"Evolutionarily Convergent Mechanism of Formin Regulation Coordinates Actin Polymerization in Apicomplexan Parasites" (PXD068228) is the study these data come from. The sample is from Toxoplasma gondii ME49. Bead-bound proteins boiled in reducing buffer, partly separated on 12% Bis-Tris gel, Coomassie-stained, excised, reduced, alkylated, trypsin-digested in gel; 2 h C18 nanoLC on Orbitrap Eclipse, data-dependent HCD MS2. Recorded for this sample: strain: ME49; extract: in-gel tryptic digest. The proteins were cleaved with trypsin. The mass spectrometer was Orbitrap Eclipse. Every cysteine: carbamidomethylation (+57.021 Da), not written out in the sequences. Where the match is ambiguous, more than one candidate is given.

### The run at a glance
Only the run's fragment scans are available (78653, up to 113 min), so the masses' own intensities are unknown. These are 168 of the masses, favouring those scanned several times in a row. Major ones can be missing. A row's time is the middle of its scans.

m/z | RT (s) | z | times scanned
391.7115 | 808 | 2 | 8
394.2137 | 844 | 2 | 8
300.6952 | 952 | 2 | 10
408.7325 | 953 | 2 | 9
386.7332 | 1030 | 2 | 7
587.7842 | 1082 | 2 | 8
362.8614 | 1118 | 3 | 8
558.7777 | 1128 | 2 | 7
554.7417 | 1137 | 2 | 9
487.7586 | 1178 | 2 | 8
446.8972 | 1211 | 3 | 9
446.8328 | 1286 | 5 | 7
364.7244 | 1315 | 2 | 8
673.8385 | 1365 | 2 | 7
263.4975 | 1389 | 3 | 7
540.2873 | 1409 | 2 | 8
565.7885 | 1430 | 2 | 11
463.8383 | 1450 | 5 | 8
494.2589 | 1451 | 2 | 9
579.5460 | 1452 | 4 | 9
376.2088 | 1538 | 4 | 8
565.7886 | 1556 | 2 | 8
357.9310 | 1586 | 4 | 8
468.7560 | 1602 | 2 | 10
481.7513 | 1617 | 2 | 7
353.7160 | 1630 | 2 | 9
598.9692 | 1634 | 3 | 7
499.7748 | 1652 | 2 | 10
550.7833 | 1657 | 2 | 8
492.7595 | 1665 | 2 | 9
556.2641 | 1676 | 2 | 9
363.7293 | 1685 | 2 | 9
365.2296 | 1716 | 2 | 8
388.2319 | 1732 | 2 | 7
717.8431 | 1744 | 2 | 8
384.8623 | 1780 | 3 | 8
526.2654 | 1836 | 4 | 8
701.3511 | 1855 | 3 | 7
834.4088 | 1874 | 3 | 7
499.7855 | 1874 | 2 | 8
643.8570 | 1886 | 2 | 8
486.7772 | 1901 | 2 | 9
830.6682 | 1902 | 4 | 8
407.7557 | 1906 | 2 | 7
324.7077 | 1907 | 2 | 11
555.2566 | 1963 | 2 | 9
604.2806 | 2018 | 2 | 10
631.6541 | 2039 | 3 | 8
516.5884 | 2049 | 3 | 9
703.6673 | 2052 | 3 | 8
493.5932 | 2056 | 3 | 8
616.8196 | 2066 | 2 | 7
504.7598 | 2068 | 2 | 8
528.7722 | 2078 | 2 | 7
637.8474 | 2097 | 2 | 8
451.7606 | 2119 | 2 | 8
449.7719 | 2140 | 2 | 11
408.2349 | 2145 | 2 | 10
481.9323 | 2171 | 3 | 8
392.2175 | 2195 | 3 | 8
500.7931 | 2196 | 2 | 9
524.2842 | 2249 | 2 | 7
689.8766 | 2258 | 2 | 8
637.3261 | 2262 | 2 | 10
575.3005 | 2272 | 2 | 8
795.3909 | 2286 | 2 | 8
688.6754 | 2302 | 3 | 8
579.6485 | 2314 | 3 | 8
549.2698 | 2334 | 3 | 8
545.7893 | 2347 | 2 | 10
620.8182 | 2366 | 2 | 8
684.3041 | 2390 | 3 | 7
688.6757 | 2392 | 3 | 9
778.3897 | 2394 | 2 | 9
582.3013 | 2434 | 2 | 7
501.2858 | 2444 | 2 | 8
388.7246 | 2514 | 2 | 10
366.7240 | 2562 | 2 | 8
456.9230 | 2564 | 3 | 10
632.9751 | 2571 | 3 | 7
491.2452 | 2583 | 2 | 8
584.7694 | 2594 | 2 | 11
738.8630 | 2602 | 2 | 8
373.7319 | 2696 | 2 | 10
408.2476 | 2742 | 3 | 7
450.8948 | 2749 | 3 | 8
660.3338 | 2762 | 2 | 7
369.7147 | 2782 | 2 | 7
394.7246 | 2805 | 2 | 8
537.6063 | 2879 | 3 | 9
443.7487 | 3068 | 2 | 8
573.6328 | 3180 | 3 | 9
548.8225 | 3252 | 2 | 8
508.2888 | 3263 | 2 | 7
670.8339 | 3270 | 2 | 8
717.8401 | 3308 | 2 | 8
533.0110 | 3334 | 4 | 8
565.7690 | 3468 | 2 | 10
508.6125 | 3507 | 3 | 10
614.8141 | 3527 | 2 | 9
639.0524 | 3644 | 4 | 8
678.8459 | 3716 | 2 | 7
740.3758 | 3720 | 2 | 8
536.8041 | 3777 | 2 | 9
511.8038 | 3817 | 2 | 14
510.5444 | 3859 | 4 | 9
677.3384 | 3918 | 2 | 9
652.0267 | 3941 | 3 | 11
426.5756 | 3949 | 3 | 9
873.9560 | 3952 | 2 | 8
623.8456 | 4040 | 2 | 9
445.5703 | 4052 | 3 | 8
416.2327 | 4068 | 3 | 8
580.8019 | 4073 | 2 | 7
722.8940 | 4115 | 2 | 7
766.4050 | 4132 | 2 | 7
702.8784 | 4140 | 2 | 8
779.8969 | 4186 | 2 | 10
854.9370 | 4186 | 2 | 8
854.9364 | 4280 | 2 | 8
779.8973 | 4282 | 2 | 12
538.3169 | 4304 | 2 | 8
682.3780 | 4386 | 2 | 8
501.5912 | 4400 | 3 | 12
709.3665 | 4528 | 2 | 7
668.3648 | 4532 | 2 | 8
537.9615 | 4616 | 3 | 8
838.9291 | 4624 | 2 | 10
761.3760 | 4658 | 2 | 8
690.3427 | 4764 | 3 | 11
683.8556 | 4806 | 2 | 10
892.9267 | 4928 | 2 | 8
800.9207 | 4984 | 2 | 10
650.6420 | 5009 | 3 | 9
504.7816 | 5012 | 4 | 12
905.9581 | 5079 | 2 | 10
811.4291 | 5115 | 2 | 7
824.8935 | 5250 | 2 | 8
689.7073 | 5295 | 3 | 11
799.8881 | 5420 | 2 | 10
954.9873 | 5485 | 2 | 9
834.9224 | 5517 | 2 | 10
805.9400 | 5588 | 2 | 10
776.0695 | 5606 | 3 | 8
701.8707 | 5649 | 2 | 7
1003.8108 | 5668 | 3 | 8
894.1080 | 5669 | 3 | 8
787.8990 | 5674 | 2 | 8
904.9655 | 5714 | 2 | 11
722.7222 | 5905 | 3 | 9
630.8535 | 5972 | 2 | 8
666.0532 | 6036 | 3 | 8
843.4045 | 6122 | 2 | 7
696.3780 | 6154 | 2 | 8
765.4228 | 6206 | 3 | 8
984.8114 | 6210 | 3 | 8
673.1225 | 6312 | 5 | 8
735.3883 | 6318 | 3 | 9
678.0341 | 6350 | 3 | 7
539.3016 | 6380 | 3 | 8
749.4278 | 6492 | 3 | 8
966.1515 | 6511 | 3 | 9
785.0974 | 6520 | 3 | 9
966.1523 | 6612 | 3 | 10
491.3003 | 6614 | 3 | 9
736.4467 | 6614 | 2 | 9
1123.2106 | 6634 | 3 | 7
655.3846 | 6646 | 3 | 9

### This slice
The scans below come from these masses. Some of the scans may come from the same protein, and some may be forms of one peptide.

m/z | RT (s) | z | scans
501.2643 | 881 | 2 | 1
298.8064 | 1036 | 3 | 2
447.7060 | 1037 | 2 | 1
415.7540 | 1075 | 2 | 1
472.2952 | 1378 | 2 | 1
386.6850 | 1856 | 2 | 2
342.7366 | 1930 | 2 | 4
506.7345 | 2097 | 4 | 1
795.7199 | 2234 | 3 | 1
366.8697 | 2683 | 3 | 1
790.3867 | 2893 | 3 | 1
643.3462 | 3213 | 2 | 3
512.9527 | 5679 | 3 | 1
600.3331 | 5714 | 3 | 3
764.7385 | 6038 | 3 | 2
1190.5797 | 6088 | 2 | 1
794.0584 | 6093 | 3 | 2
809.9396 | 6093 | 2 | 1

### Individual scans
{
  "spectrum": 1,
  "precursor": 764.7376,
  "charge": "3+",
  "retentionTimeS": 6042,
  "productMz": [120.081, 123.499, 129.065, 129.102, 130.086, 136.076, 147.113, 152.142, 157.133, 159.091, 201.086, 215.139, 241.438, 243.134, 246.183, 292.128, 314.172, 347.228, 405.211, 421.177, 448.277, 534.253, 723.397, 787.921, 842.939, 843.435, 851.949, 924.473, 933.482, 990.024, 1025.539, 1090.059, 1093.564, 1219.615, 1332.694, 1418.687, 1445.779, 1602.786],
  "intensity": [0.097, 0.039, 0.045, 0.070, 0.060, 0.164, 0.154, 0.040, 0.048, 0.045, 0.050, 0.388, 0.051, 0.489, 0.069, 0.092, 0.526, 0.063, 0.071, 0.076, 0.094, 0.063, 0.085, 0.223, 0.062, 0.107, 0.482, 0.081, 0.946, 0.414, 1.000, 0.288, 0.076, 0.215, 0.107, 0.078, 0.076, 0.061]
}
Rank 1: IEALYQELLEIEREDTTVK, probability 99%
Peak labels: y1-H2O at 129.102; y1-NH3 at 130.086; immonium Y at 136.076; y1 at 147.113; internal-EA at 201.086; a2 at 215.139; b2 at 243.134; y2 at 246.183; internal-YQ at 292.128; b3 at 314.172; y3 at 347.228; internal-LYQ at 405.211; y4 at 448.277; internal-LYQE at 534.253; y12++ at 723.397; y13++ at 787.921; y14-H2O++ at 842.939; y14-NH3++ at 843.435; y14++ at 851.949; y15-H2O++ at 924.473; y15++ at 933.482; y16++ at 990.024; y17++ at 1025.539; y18++ at 1090.059; y10 at 1219.615; y11 at 1332.694; y12 at 1445.779

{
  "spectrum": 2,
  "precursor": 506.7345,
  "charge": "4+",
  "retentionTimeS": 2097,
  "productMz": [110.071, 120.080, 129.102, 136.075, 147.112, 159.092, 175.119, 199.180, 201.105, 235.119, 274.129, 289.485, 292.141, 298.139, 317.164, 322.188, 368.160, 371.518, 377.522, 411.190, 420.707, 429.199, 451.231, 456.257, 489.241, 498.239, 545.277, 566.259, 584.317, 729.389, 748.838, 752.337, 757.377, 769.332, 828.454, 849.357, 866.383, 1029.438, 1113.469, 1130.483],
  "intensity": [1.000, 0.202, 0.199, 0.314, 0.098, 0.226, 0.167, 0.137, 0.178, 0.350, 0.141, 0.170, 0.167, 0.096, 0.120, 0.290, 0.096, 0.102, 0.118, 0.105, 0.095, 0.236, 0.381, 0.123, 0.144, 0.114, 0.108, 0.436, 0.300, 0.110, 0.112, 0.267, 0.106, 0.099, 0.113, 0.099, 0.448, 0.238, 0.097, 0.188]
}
Rank 1: HPGHVGATHTYNWDEFR, probability 99%
Peak labels: immonium H at 110.071; immonium F at 120.080; immonium Y at 136.075; immonium W at 159.092; y1 at 175.119; b2 at 235.119; b3-H2O at 274.129; b3 at 292.141; y2 at 322.188; y5-NH3++ at 368.160; b4-H2O at 411.190; b4 at 429.199; y3 at 451.231; b10-H2O++ at 489.241; b10++ at 498.239; y4 at 566.259; y12++ at 748.838; y5 at 752.337; b8 at 757.377; y6-NH3 at 849.357; y6 at 866.383; y7 at 1029.438; y8-NH3 at 1113.469; y8 at 1130.483

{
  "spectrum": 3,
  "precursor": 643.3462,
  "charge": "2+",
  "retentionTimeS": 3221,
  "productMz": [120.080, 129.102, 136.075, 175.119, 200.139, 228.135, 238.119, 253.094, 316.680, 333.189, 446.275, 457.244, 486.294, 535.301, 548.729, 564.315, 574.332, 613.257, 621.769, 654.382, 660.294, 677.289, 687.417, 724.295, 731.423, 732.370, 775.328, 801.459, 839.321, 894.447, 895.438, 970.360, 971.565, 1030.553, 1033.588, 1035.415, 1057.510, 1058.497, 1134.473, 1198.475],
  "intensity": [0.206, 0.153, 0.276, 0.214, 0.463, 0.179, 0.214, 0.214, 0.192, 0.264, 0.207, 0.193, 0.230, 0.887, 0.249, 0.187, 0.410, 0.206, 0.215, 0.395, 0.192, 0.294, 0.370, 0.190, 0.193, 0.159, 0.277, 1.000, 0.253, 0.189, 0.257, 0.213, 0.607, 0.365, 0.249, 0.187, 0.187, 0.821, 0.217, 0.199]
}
Rank 1: AGGEGLNLQIASR, probability 99%
Peak labels: y1 at 175.119; y3 at 333.189; y4 at 446.275; y5 at 574.332; y6 at 687.417; y7 at 801.459; y9 at 971.565
Probably co-isolated: IHVANPVVEMDGDEM(+15.99)TR, charge 3, m/z 643.63; its peaks: b5 at 535.301; y6 at 724.295; b7 at 731.423; y7 at 839.321; y8 at 970.360; y10 at 1198.475

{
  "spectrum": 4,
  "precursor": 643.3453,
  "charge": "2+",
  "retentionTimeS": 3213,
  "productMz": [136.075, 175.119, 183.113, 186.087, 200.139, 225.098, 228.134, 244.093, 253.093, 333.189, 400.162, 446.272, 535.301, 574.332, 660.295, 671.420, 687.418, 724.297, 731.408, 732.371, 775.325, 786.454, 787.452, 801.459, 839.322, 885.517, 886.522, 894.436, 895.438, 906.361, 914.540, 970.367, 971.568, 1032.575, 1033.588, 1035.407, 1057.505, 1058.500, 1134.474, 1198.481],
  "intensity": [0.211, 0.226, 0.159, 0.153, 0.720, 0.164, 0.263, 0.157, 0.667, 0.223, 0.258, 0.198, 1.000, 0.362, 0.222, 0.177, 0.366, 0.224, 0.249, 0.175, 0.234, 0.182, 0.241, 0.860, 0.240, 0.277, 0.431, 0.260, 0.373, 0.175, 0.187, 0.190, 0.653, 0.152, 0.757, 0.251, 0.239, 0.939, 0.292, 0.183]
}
Same precursor as scan 3 and at about the same time. Shared peaks include that scan's y1, y3, y4, y5, y6, y7 and y9.
Rank 1: AGGEGLNLQIASR, probability 99%
Peak labels: y1 at 175.119; b3 at 186.087; internal-GGE at 244.093; y3 at 333.189; y4 at 446.272; y5 at 574.332; y6 at 687.418; y7 at 801.459; y8 at 914.540; y9 at 971.568
Probably co-isolated: IHVANPVVEMDGDEM(+15.99)TR, charge 3, m/z 643.63; its peaks: b5 at 535.301; y6 at 724.297; y7 at 839.322; y8 at 970.367; y10 at 1198.481

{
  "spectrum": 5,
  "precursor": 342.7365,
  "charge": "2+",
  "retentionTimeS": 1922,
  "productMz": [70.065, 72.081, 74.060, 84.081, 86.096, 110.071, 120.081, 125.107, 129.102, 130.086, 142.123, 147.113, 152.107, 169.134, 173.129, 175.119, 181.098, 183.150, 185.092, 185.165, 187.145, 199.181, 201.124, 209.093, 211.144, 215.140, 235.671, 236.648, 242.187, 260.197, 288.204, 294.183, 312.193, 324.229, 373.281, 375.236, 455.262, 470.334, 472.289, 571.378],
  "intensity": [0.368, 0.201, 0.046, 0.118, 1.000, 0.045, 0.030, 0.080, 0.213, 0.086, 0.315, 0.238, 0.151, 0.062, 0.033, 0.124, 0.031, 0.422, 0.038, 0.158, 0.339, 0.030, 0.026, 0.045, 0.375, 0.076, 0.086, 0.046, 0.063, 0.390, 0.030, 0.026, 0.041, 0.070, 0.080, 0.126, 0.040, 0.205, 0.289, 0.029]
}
Rank 1: unidentified

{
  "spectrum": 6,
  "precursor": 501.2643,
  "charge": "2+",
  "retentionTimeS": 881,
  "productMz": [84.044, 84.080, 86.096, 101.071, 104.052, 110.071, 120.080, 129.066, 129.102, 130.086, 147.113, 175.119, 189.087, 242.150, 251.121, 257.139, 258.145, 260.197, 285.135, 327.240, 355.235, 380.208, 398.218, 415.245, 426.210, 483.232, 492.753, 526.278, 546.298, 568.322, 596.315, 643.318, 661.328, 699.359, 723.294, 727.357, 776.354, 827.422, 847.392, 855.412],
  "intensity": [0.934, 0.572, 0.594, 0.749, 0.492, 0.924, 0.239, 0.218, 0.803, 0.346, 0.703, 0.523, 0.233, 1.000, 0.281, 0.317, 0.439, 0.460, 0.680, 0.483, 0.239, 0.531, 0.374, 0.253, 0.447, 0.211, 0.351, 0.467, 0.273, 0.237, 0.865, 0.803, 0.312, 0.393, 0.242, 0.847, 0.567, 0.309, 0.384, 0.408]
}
Rank 1: RGPDGIMQK, probability 99%
Peak labels: immonium Q-NH3 at 84.044; immonium K-NH3 at 84.080; immonium L/I at 86.096; immonium Q at 101.071; immonium M at 104.052; y1-H2O at 129.102; y1-NH3 at 130.086; y1 at 147.113; y2-NH3 at 258.145; b4 at 426.210; b5 at 483.232; precursor-NH3++ at 492.753; a6 at 568.322; b6 at 596.315; a7 at 699.359; b7 at 727.357; a8 at 827.422; b8 at 855.412
Probably co-isolated: HFLQQADDDRQK, charge 3, m/z 500.91; its peaks: b2 at 285.135; b3 at 398.218; b4 at 526.278; y4 at 546.298; y5 at 661.328; y6 at 776.354; y7 at 847.392

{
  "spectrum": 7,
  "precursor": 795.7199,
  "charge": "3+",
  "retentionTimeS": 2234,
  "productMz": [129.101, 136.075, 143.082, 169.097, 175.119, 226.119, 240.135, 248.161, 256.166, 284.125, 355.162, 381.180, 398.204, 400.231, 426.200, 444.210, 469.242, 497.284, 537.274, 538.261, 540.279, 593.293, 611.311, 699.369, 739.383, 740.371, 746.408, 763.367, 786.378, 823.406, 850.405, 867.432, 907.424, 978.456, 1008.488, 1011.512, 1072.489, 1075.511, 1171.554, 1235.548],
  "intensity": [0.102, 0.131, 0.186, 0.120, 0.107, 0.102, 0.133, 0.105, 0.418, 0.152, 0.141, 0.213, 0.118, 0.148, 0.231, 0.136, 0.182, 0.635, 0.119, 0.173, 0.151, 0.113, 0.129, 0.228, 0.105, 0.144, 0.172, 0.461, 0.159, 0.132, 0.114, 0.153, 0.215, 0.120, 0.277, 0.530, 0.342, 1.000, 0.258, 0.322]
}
Rank 1: AAETAPAASAAAAQQPAGSPEGVM(+15.99)SK, probability 90%
Peak labels: y1-H2O at 129.101; b2 at 143.082; internal-PAG at 226.119; internal-APA at 240.135; internal-PEG at 284.125; b4-H2O at 355.162; y3 at 381.180; internal-PAASA at 398.204; b5-H2O at 426.200; b5 at 444.210; internal-PAASAA at 469.242; y5 at 537.274; y11++ at 538.261; y7-CH4SO at 699.369; y7 at 763.367; b10-H2O at 823.406; y8 at 850.405; y9 at 907.424; y10 at 978.456; y11-CH4SO at 1011.512; y11 at 1075.511
Probably co-isolated: AALVYGQM(+15.99)NEPPGAR, charge 2, m/z 795.39; its peaks: y1 at 175.119; b3 at 256.166; y4 at 400.231; y5 at 497.284; y7 at 740.371; y10 at 1072.489; y11 at 1235.548

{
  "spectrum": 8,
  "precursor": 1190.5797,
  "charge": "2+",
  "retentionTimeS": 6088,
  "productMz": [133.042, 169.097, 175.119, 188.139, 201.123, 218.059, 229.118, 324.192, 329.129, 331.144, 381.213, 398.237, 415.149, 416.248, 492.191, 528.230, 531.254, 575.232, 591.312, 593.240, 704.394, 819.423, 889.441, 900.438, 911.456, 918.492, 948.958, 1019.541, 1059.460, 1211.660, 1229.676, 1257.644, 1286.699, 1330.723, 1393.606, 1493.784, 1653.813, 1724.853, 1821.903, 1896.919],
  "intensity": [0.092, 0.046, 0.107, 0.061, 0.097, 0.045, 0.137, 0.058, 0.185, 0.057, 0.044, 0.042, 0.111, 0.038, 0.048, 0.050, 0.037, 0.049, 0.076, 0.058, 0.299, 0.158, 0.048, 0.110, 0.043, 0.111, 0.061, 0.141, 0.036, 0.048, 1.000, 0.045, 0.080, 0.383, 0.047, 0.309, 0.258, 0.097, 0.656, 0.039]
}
Rank 1: EVLGCPACYTPLTVDLSSLER, probability 99%
Peak labels: immonium C(cam) at 133.042; internal-PA at 169.097; y1 at 175.119; a2 at 201.123; internal-GC at 218.059; b2 at 229.118; b3-H2O at 324.192; internal-CPA at 329.129; internal-LGC at 331.144; b4-H2O at 381.213; internal-PACY at 492.191; y5 at 591.312; internal-PACYT at 593.240; y6 at 704.394; y7 at 819.423; y16++ at 911.456; y8 at 918.492; y9 at 1019.541; y11-H2O at 1211.660; y11 at 1229.676; y12 at 1330.723; y13 at 1493.784; y14 at 1653.813; y15 at 1724.853; y16 at 1821.903

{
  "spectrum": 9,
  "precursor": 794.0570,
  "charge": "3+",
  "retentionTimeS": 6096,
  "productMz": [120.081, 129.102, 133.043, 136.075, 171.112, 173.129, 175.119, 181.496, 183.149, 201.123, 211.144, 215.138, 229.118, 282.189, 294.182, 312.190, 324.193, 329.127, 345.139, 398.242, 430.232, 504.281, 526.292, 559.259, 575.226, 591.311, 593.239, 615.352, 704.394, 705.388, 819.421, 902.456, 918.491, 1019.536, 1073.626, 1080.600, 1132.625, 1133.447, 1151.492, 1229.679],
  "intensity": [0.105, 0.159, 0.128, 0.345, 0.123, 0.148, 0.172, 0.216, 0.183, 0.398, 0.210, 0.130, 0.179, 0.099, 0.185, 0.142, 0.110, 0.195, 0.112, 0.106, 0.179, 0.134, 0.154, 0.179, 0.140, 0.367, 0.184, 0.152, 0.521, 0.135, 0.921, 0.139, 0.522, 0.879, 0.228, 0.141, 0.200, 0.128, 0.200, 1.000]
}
The same neutral mass as scan 8, at another charge and at about the same time. The peaks in common include scan 8's b2, y1, y5, y6, y7, y8, y9 and y11.
Rank 1: EVLGCPACYTPLTVDLSSLER, probability 99%
Peak labels: immonium C(cam) at 133.043; immonium Y at 136.075; internal-LG at 171.112; y1 at 175.119; internal-PL-CO at 183.149; a2 at 201.123; internal-PL at 211.144; internal-LT at 215.138; b2 at 229.118; b3-H2O at 324.193; internal-CPA at 329.127; y4 at 504.281; internal-PLTVD at 526.292; b5 at 559.259; y5 at 591.311; internal-PACYT at 593.239; y11++ at 615.352; y6 at 704.394; y7 at 819.421; y16-H2O++ at 902.456; y8 at 918.491; y9 at 1019.536; y10 at 1132.625; b10 at 1151.492; y11 at 1229.679

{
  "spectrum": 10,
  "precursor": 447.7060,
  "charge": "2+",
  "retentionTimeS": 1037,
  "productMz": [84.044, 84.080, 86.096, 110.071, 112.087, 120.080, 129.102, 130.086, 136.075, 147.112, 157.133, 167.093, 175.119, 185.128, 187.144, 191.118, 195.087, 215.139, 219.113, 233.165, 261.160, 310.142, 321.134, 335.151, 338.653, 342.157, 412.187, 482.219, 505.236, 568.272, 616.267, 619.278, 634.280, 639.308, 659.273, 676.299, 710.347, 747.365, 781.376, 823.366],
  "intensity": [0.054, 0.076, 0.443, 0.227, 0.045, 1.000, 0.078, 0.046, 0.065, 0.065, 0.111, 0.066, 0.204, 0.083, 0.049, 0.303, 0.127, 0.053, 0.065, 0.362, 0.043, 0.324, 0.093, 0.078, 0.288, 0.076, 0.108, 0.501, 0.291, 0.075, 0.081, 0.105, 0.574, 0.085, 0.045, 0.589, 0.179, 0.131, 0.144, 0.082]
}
Rank 1: AFGHFCR, probability 99%
Peak labels: immonium H at 110.071; immonium R-NH3 at 112.087; immonium F at 120.080; internal-GH-CO at 167.093; y1 at 175.119; a2 at 191.118; internal-GH at 195.087; b2 at 219.113; y4++ at 310.142; y2 at 335.151; y5++ at 338.653; internal-FGH at 342.157; y6++ at 412.187; y3 at 482.219; y4 at 619.278; y5-NH3 at 659.273; y5 at 676.299; y6 at 823.366

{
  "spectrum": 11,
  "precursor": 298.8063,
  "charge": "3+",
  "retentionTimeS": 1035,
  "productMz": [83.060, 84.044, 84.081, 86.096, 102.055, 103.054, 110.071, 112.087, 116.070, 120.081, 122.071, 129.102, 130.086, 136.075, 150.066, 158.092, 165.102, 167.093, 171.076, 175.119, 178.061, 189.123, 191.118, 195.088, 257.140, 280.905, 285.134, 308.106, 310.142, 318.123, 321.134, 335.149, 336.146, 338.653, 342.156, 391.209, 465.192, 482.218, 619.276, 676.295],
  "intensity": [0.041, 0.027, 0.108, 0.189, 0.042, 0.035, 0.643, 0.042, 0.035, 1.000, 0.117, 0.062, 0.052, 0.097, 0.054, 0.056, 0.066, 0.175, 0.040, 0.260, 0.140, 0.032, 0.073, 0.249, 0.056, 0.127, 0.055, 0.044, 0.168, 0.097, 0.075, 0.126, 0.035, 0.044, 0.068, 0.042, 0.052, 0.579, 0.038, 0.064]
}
The same neutral mass as scan 10, in a different charge state and at about the same time. The peaks in common include scan 10's y1, y2, y3, y4, y4++, y5 and y5++.
Rank 1: AFGHFCR, probability 99%
Peak labels: immonium H at 110.071; immonium R-NH3 at 112.087; immonium F at 120.081; y1-NH3 at 158.092; internal-GH-CO at 167.093; y1 at 175.119; a2 at 191.118; internal-GH at 195.088; internal-HF-CO at 257.140; internal-HF at 285.134; internal-FC at 308.106; y4++ at 310.142; y2-NH3 at 318.123; y2 at 335.149; y5++ at 338.653; internal-FGH at 342.156; y3-NH3 at 465.192; y3 at 482.218; y4 at 619.276; y5 at 676.295

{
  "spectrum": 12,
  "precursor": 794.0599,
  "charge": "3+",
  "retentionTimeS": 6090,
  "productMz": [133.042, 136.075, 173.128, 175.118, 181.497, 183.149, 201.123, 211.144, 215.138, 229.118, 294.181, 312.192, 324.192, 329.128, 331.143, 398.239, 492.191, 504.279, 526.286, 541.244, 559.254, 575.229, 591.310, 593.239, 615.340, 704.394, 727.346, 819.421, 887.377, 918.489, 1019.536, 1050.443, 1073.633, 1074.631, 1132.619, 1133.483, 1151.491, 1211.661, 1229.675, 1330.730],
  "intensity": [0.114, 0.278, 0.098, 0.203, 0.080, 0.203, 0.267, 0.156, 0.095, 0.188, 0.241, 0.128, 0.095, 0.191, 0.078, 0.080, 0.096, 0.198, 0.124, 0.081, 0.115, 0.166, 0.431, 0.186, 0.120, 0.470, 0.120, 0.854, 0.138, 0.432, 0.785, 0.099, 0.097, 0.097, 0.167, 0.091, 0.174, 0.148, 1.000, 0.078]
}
Same precursor as scan 9 and at about the same time. The peaks in common include scan 9's y5, y6, y7, y8, y9, y10, y11 and y11++.
Rank 1: EVLGCPACYTPLTVDLSSLER, probability 99%
Peak labels: immonium C(cam) at 133.042; immonium Y at 136.075; y1 at 175.118; internal-PL-CO at 183.149; a2 at 201.123; internal-PL at 211.144; internal-LT at 215.138; b2 at 229.118; internal-TPL-H2O at 294.181; internal-TPL at 312.192; b3-H2O at 324.192; internal-CPA at 329.128; internal-LGC at 331.143; internal-PACY at 492.191; y4 at 504.279; internal-PLTVD at 526.286; b5-H2O at 541.244; b5 at 559.254; y5 at 591.310; internal-PACYT at 593.239; y11++ at 615.340; y6 at 704.394; b7 at 727.346; y7 at 819.421; b8 at 887.377; y8 at 918.489; y9 at 1019.536; b9 at 1050.443; y10 at 1132.619; b10-H2O at 1133.483; b10 at 1151.491; y11-H2O at 1211.661; y11 at 1229.675; y12 at 1330.730

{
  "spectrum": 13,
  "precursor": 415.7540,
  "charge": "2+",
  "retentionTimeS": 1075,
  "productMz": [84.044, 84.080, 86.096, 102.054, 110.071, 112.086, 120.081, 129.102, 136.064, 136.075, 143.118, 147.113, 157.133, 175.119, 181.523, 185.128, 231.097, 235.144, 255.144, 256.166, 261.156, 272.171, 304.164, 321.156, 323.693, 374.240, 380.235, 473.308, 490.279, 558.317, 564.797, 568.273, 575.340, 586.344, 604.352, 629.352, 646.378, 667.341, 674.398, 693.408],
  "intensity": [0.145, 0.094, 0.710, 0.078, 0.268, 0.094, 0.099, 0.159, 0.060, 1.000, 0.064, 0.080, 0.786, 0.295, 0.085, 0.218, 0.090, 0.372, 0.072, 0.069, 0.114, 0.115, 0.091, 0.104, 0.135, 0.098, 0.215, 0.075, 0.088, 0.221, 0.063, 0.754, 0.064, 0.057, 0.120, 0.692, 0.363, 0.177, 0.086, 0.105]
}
Rank 1: AIAFRPR, probability 99%
Peak labels: immonium L/I at 86.096; immonium R-NH3 at 112.086; immonium F at 120.081; a2 at 157.133; y1 at 175.119; b2 at 185.128; y2-NH3 at 255.144; b3 at 256.166; y2 at 272.171; y5++ at 323.693; y6++ at 380.235; y4-NH3 at 558.317; y4 at 575.340; y5-NH3 at 629.352; y5 at 646.378

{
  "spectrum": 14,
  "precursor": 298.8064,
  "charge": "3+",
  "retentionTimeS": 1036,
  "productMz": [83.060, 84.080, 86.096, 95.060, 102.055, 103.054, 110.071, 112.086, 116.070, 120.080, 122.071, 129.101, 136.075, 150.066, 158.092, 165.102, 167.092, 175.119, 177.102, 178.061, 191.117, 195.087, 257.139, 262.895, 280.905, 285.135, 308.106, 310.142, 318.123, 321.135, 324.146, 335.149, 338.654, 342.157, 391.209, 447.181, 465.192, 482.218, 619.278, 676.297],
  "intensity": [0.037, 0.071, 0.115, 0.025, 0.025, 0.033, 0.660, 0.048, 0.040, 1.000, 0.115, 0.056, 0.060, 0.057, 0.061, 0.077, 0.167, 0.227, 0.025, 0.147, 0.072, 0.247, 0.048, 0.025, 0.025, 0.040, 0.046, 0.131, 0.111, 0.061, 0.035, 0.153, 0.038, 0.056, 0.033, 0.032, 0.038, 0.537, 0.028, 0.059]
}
Same neutral mass as scan 10, in a different charge state and at about the same time. Shared peaks include that scan's y1, y2, y3, y4, y4++, y5 and y5++.
Rank 1: AFGHFCR, probability 99%
Peak labels: immonium H at 110.071; immonium R-NH3 at 112.086; immonium F at 120.080; y1-NH3 at 158.092; internal-GH-CO at 167.092; y1 at 175.119; a2 at 191.117; internal-GH at 195.087; internal-HF-CO at 257.139; internal-HF at 285.135; internal-FC at 308.106; y4++ at 310.142; y2-NH3 at 318.123; y2 at 335.149; y5++ at 338.654; internal-FGH at 342.157; y3-NH3 at 465.192; y3 at 482.218; y4 at 619.278; y5 at 676.297

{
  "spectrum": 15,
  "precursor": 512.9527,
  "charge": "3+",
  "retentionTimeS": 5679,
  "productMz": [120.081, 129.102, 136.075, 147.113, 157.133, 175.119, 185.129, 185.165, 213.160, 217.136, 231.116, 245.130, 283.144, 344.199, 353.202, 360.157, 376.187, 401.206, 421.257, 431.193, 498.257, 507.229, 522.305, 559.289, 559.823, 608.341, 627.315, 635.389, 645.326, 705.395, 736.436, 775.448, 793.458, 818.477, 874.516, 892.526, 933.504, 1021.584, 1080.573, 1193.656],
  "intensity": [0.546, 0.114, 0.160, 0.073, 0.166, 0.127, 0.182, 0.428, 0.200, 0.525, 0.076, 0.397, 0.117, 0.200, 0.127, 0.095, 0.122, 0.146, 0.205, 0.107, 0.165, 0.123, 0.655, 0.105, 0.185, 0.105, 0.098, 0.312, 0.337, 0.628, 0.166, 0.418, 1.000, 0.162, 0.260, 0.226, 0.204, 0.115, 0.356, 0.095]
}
Rank 1: IVMLFDLPGFEKK, probability 99%
Peak labels: immonium F at 120.081; y1-H2O at 129.102; y1 at 147.113; a2 at 185.165; b2 at 213.160; b3 at 344.199; y6++ at 353.202; internal-LFD at 376.187; internal-PGFE at 431.193; internal-MLFD at 507.229; internal-PGFEK at 559.289; y5 at 608.341; y6 at 705.395; y7 at 818.477; y8 at 933.504; y9 at 1080.573; y10 at 1193.656

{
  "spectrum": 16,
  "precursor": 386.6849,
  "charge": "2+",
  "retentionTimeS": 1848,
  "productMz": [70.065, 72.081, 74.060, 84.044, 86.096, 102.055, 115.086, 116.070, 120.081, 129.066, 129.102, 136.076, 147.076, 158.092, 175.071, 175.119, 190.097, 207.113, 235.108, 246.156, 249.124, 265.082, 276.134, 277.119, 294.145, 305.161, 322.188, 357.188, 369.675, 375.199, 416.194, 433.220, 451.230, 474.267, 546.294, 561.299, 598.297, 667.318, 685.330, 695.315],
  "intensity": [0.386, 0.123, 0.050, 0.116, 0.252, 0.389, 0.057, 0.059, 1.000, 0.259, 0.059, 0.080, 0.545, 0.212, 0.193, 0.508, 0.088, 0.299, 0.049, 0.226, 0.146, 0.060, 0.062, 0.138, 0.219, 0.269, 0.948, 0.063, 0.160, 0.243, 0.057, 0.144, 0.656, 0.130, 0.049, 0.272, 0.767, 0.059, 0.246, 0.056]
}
Rank 1: no peptide assigned

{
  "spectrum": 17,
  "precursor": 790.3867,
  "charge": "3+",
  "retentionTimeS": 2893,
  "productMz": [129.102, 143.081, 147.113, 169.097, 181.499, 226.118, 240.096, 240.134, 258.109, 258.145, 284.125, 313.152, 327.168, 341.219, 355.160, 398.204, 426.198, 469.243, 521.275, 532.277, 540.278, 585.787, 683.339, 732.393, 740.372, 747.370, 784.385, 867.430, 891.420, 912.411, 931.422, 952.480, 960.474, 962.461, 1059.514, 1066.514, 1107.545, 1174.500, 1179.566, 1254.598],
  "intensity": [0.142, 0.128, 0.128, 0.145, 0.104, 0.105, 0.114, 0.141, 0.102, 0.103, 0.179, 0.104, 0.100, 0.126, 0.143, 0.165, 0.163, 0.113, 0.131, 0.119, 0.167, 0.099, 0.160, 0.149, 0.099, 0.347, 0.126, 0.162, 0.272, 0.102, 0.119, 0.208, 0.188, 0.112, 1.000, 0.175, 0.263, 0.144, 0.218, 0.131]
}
Relative to scan 7, the neutral mass is about 16.00 Da lighter. Shared peaks include that scan's b2. Shifted by that mass: scan 7's y5 to 521.275, y7 to 747.370, y9 to 891.420, y10 to 962.461, y11 to 1059.514.
Rank 1: AAETAPAASAAAAQQPAGSPEGVMSK, probability 90%
Peak labels: y1-H2O at 129.102; b2 at 143.081; y1 at 147.113; internal-AP at 169.097; internal-QP at 226.118; internal-APA at 240.134; internal-PEG at 284.125; internal-PAGS at 313.152; internal-PAAS at 327.168; b4-H2O at 355.160; b5-H2O at 426.198; internal-PAASAA at 469.243; y5 at 521.275; b8 at 683.339; y7 at 747.370; precursor-H2O+++ at 784.385; y9 at 891.420; y10 at 962.461; y11 at 1059.514
Probably co-isolated: KPGDDAVTM(+15.99)GEGMNYGSLEQQK, charge 3, m/z 791.02; its peaks: b4 at 398.204; y6 at 732.393; b9 at 931.422; y9 at 1066.514; b12 at 1174.500

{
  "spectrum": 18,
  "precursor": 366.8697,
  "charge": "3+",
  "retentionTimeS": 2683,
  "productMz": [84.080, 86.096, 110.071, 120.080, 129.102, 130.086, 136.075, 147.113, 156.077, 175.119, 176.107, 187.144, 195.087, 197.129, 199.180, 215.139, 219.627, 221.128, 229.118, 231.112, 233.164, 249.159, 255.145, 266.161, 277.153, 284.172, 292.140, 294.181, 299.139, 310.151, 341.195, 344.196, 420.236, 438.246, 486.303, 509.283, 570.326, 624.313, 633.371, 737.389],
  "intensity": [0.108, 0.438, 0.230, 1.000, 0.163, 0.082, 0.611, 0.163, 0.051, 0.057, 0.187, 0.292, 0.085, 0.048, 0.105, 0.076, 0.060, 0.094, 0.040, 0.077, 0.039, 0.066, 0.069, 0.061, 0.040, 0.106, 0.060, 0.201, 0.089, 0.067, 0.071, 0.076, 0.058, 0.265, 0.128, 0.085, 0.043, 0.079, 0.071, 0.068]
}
Rank 1: FTLLDAPGHK, probability 99%
Peak labels: immonium K-NH3 at 84.080; immonium L/I at 86.096; immonium H at 110.071; immonium F at 120.080; y1-H2O at 129.102; y1-NH3 at 130.086; y1 at 147.113; internal-TL-CO at 187.144; internal-GH at 195.087; internal-TL-H2O at 197.129; internal-TL at 215.139; y4++ at 219.627; a2 at 221.128; internal-LD at 229.118; b2-H2O at 231.112; y5++ at 255.145; y2-H2O at 266.161; y2 at 284.172; internal-PGH at 292.140; y3 at 341.195; b3-H2O at 344.196; y4-H2O at 420.236; y4 at 438.246; y5 at 509.283; y6 at 624.313; y7 at 737.389

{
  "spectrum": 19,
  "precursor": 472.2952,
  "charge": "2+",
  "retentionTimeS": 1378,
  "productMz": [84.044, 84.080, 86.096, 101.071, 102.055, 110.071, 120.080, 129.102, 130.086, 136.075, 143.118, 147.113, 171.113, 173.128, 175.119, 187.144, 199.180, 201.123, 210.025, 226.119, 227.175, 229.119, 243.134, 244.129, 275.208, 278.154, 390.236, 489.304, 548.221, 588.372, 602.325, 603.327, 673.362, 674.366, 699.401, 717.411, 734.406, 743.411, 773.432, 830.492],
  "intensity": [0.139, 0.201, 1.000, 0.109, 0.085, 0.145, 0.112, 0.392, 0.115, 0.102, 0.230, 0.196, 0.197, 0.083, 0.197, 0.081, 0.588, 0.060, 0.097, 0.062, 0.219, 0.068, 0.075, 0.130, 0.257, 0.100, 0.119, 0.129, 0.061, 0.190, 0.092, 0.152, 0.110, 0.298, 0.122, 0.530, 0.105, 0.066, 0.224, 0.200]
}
Rank 1: LLEVVDKK, probability 99%
Peak labels: immonium E-H2O at 84.044; immonium K-NH3 at 84.080; immonium L/I at 86.096; immonium E at 102.055; y1-H2O at 129.102; y1-NH3 at 130.086; y1 at 147.113; a2 at 199.180; internal-EV-CO at 201.123; b2 at 227.175; internal-EV at 229.119; internal-LE at 243.134; internal-DK at 244.129; y2 at 275.208; y3 at 390.236; y4 at 489.304; y5 at 588.372; y6-H2O at 699.401; y6 at 717.411; y7 at 830.492

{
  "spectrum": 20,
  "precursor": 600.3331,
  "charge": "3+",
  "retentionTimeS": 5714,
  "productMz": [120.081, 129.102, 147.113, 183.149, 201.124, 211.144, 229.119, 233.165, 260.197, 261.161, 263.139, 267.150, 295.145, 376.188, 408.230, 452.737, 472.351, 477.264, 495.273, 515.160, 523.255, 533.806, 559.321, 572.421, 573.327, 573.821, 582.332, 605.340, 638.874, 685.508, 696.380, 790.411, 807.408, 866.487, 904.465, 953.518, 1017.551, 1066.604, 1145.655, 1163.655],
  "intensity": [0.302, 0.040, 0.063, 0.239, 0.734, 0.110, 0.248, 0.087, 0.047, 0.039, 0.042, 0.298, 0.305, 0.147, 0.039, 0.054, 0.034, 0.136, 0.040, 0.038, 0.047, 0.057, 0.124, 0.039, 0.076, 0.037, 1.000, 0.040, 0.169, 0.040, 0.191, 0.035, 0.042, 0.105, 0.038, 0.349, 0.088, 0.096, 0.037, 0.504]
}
Rank 1: DIFFIPISGLHGQNLK, probability 99%
Peak labels: immonium F at 120.081; y1-H2O at 129.102; y1 at 147.113; internal-IP-CO at 183.149; a2 at 201.124; internal-IP at 211.144; b2 at 229.119; internal-IF-CO at 233.165; y2 at 260.197; internal-IF at 261.161; internal-FF-CO at 267.150; internal-FF at 295.145; b3 at 376.188; internal-IFF at 408.230; y9++ at 477.264; b4 at 523.255; y10++ at 533.806; y5 at 559.321; y11-H2O++ at 573.327; y11-NH3++ at 573.821; y11++ at 582.332; internal-PISGLH at 605.340; y12++ at 638.874; y6 at 696.380; y8 at 866.487; y9 at 953.518; y10 at 1066.604; y11-H2O at 1145.655; y11 at 1163.655

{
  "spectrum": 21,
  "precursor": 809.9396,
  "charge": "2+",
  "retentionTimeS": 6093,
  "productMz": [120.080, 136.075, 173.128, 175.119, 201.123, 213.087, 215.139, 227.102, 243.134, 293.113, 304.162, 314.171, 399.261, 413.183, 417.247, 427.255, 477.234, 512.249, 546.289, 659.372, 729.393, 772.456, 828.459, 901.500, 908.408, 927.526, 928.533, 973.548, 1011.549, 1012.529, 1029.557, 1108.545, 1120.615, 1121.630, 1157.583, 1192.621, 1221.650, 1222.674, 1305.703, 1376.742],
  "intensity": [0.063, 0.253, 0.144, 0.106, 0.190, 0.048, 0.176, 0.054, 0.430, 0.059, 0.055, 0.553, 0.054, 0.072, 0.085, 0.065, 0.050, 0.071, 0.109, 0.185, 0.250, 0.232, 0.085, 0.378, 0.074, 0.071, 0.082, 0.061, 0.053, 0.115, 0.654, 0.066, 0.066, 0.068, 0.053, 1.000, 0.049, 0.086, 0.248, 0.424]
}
Relative to scan 1, the neutral mass is about 673.33 Da lighter. The peaks in common include scan 1's b2 and b3. Moved by the same mass: that scan's y10 to 546.289 (y4 here), y11 to 659.372 (y5 here), y12 to 772.456 (y6 here).
Rank 1: IEALYQELLEIER, probability 99%
Peak labels: immonium Y at 136.075; y1 at 175.119; a2 at 215.139; b2 at 243.134; y2 at 304.162; b3 at 314.171; a4 at 399.261; y3 at 417.247; b4 at 427.255; internal-EALY at 477.234; y4 at 546.289; y5 at 659.372; y6 at 772.456; y7 at 901.500; y8-H2O at 1011.549; y8-NH3 at 1012.529; y8 at 1029.557; y9 at 1192.621; y10 at 1305.703; y11 at 1376.742

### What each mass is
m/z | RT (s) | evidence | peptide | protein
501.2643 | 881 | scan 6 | RGPDGIMQK | RAD16
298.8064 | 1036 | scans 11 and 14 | AFGHFCR | HSP21
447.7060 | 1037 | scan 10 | AFGHFCR | HSP21
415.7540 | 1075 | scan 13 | AIAFRPR | HSP21
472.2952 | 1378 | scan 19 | LLEVVDKK | Elongation factor Tu, putative (A0A125YXC9)
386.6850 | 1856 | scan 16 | unassigned | -
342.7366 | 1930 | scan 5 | unassigned | -
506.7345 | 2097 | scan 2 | HPGHVGATHTYNWDEFR | HSP21
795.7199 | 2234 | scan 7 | AAETAPAASAAAAQQPAGSPEGVM(+15.99)SK | Elongation factor Tu, putative (A0A125YXC9)
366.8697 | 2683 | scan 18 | FTLLDAPGHK | Elongation factor Tu, putative (A0A125YXC9)
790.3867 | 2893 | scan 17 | AAETAPAASAAAAQQPAGSPEGVMSK | Elongation factor Tu, putative (A0A125YXC9)
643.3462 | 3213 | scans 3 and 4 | AGGEGLNLQIASR | RAD16
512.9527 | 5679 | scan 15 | IVMLFDLPGFEKK | HSP21
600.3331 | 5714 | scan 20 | DIFFIPISGLHGQNLK | Elongation factor Tu, putative (A0A125YXC9)
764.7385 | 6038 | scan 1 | IEALYQELLEIEREDTTVK | RAD16
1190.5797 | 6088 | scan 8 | EVLGCPACYTPLTVDLSSLER | RAD16
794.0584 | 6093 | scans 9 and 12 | EVLGCPACYTPLTVDLSSLER | RAD16
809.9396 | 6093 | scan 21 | IEALYQELLEIER | RAD16

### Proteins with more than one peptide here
- Scans 1, 3, 4, 6, 8, 9, 12 and 21: 5 peptides of SWI2/SNF2-containing protein RAD16 (RAD16, S8GFC4). These scans cover residues 1401-1421, 1510-1518, 1530-1548 and 1607-1619 of its 1700 residues.
- Scans 2, 10, 11, 13, 14 and 15: 4 peptides of Heat shock protein HSP21 (HSP21, A0A125YS40). These scans cover residues 23-39, 78-84, 96-108 and 146-152 of its 195 residues.
- Scans 7, 17, 18, 19 and 20: 4 peptides of Elongation factor Tu, putative (TGME49_320570, A0A125YXC9). These scans cover residues 102-127, 229-238, 330-345 and 517-524 of its 586 residues.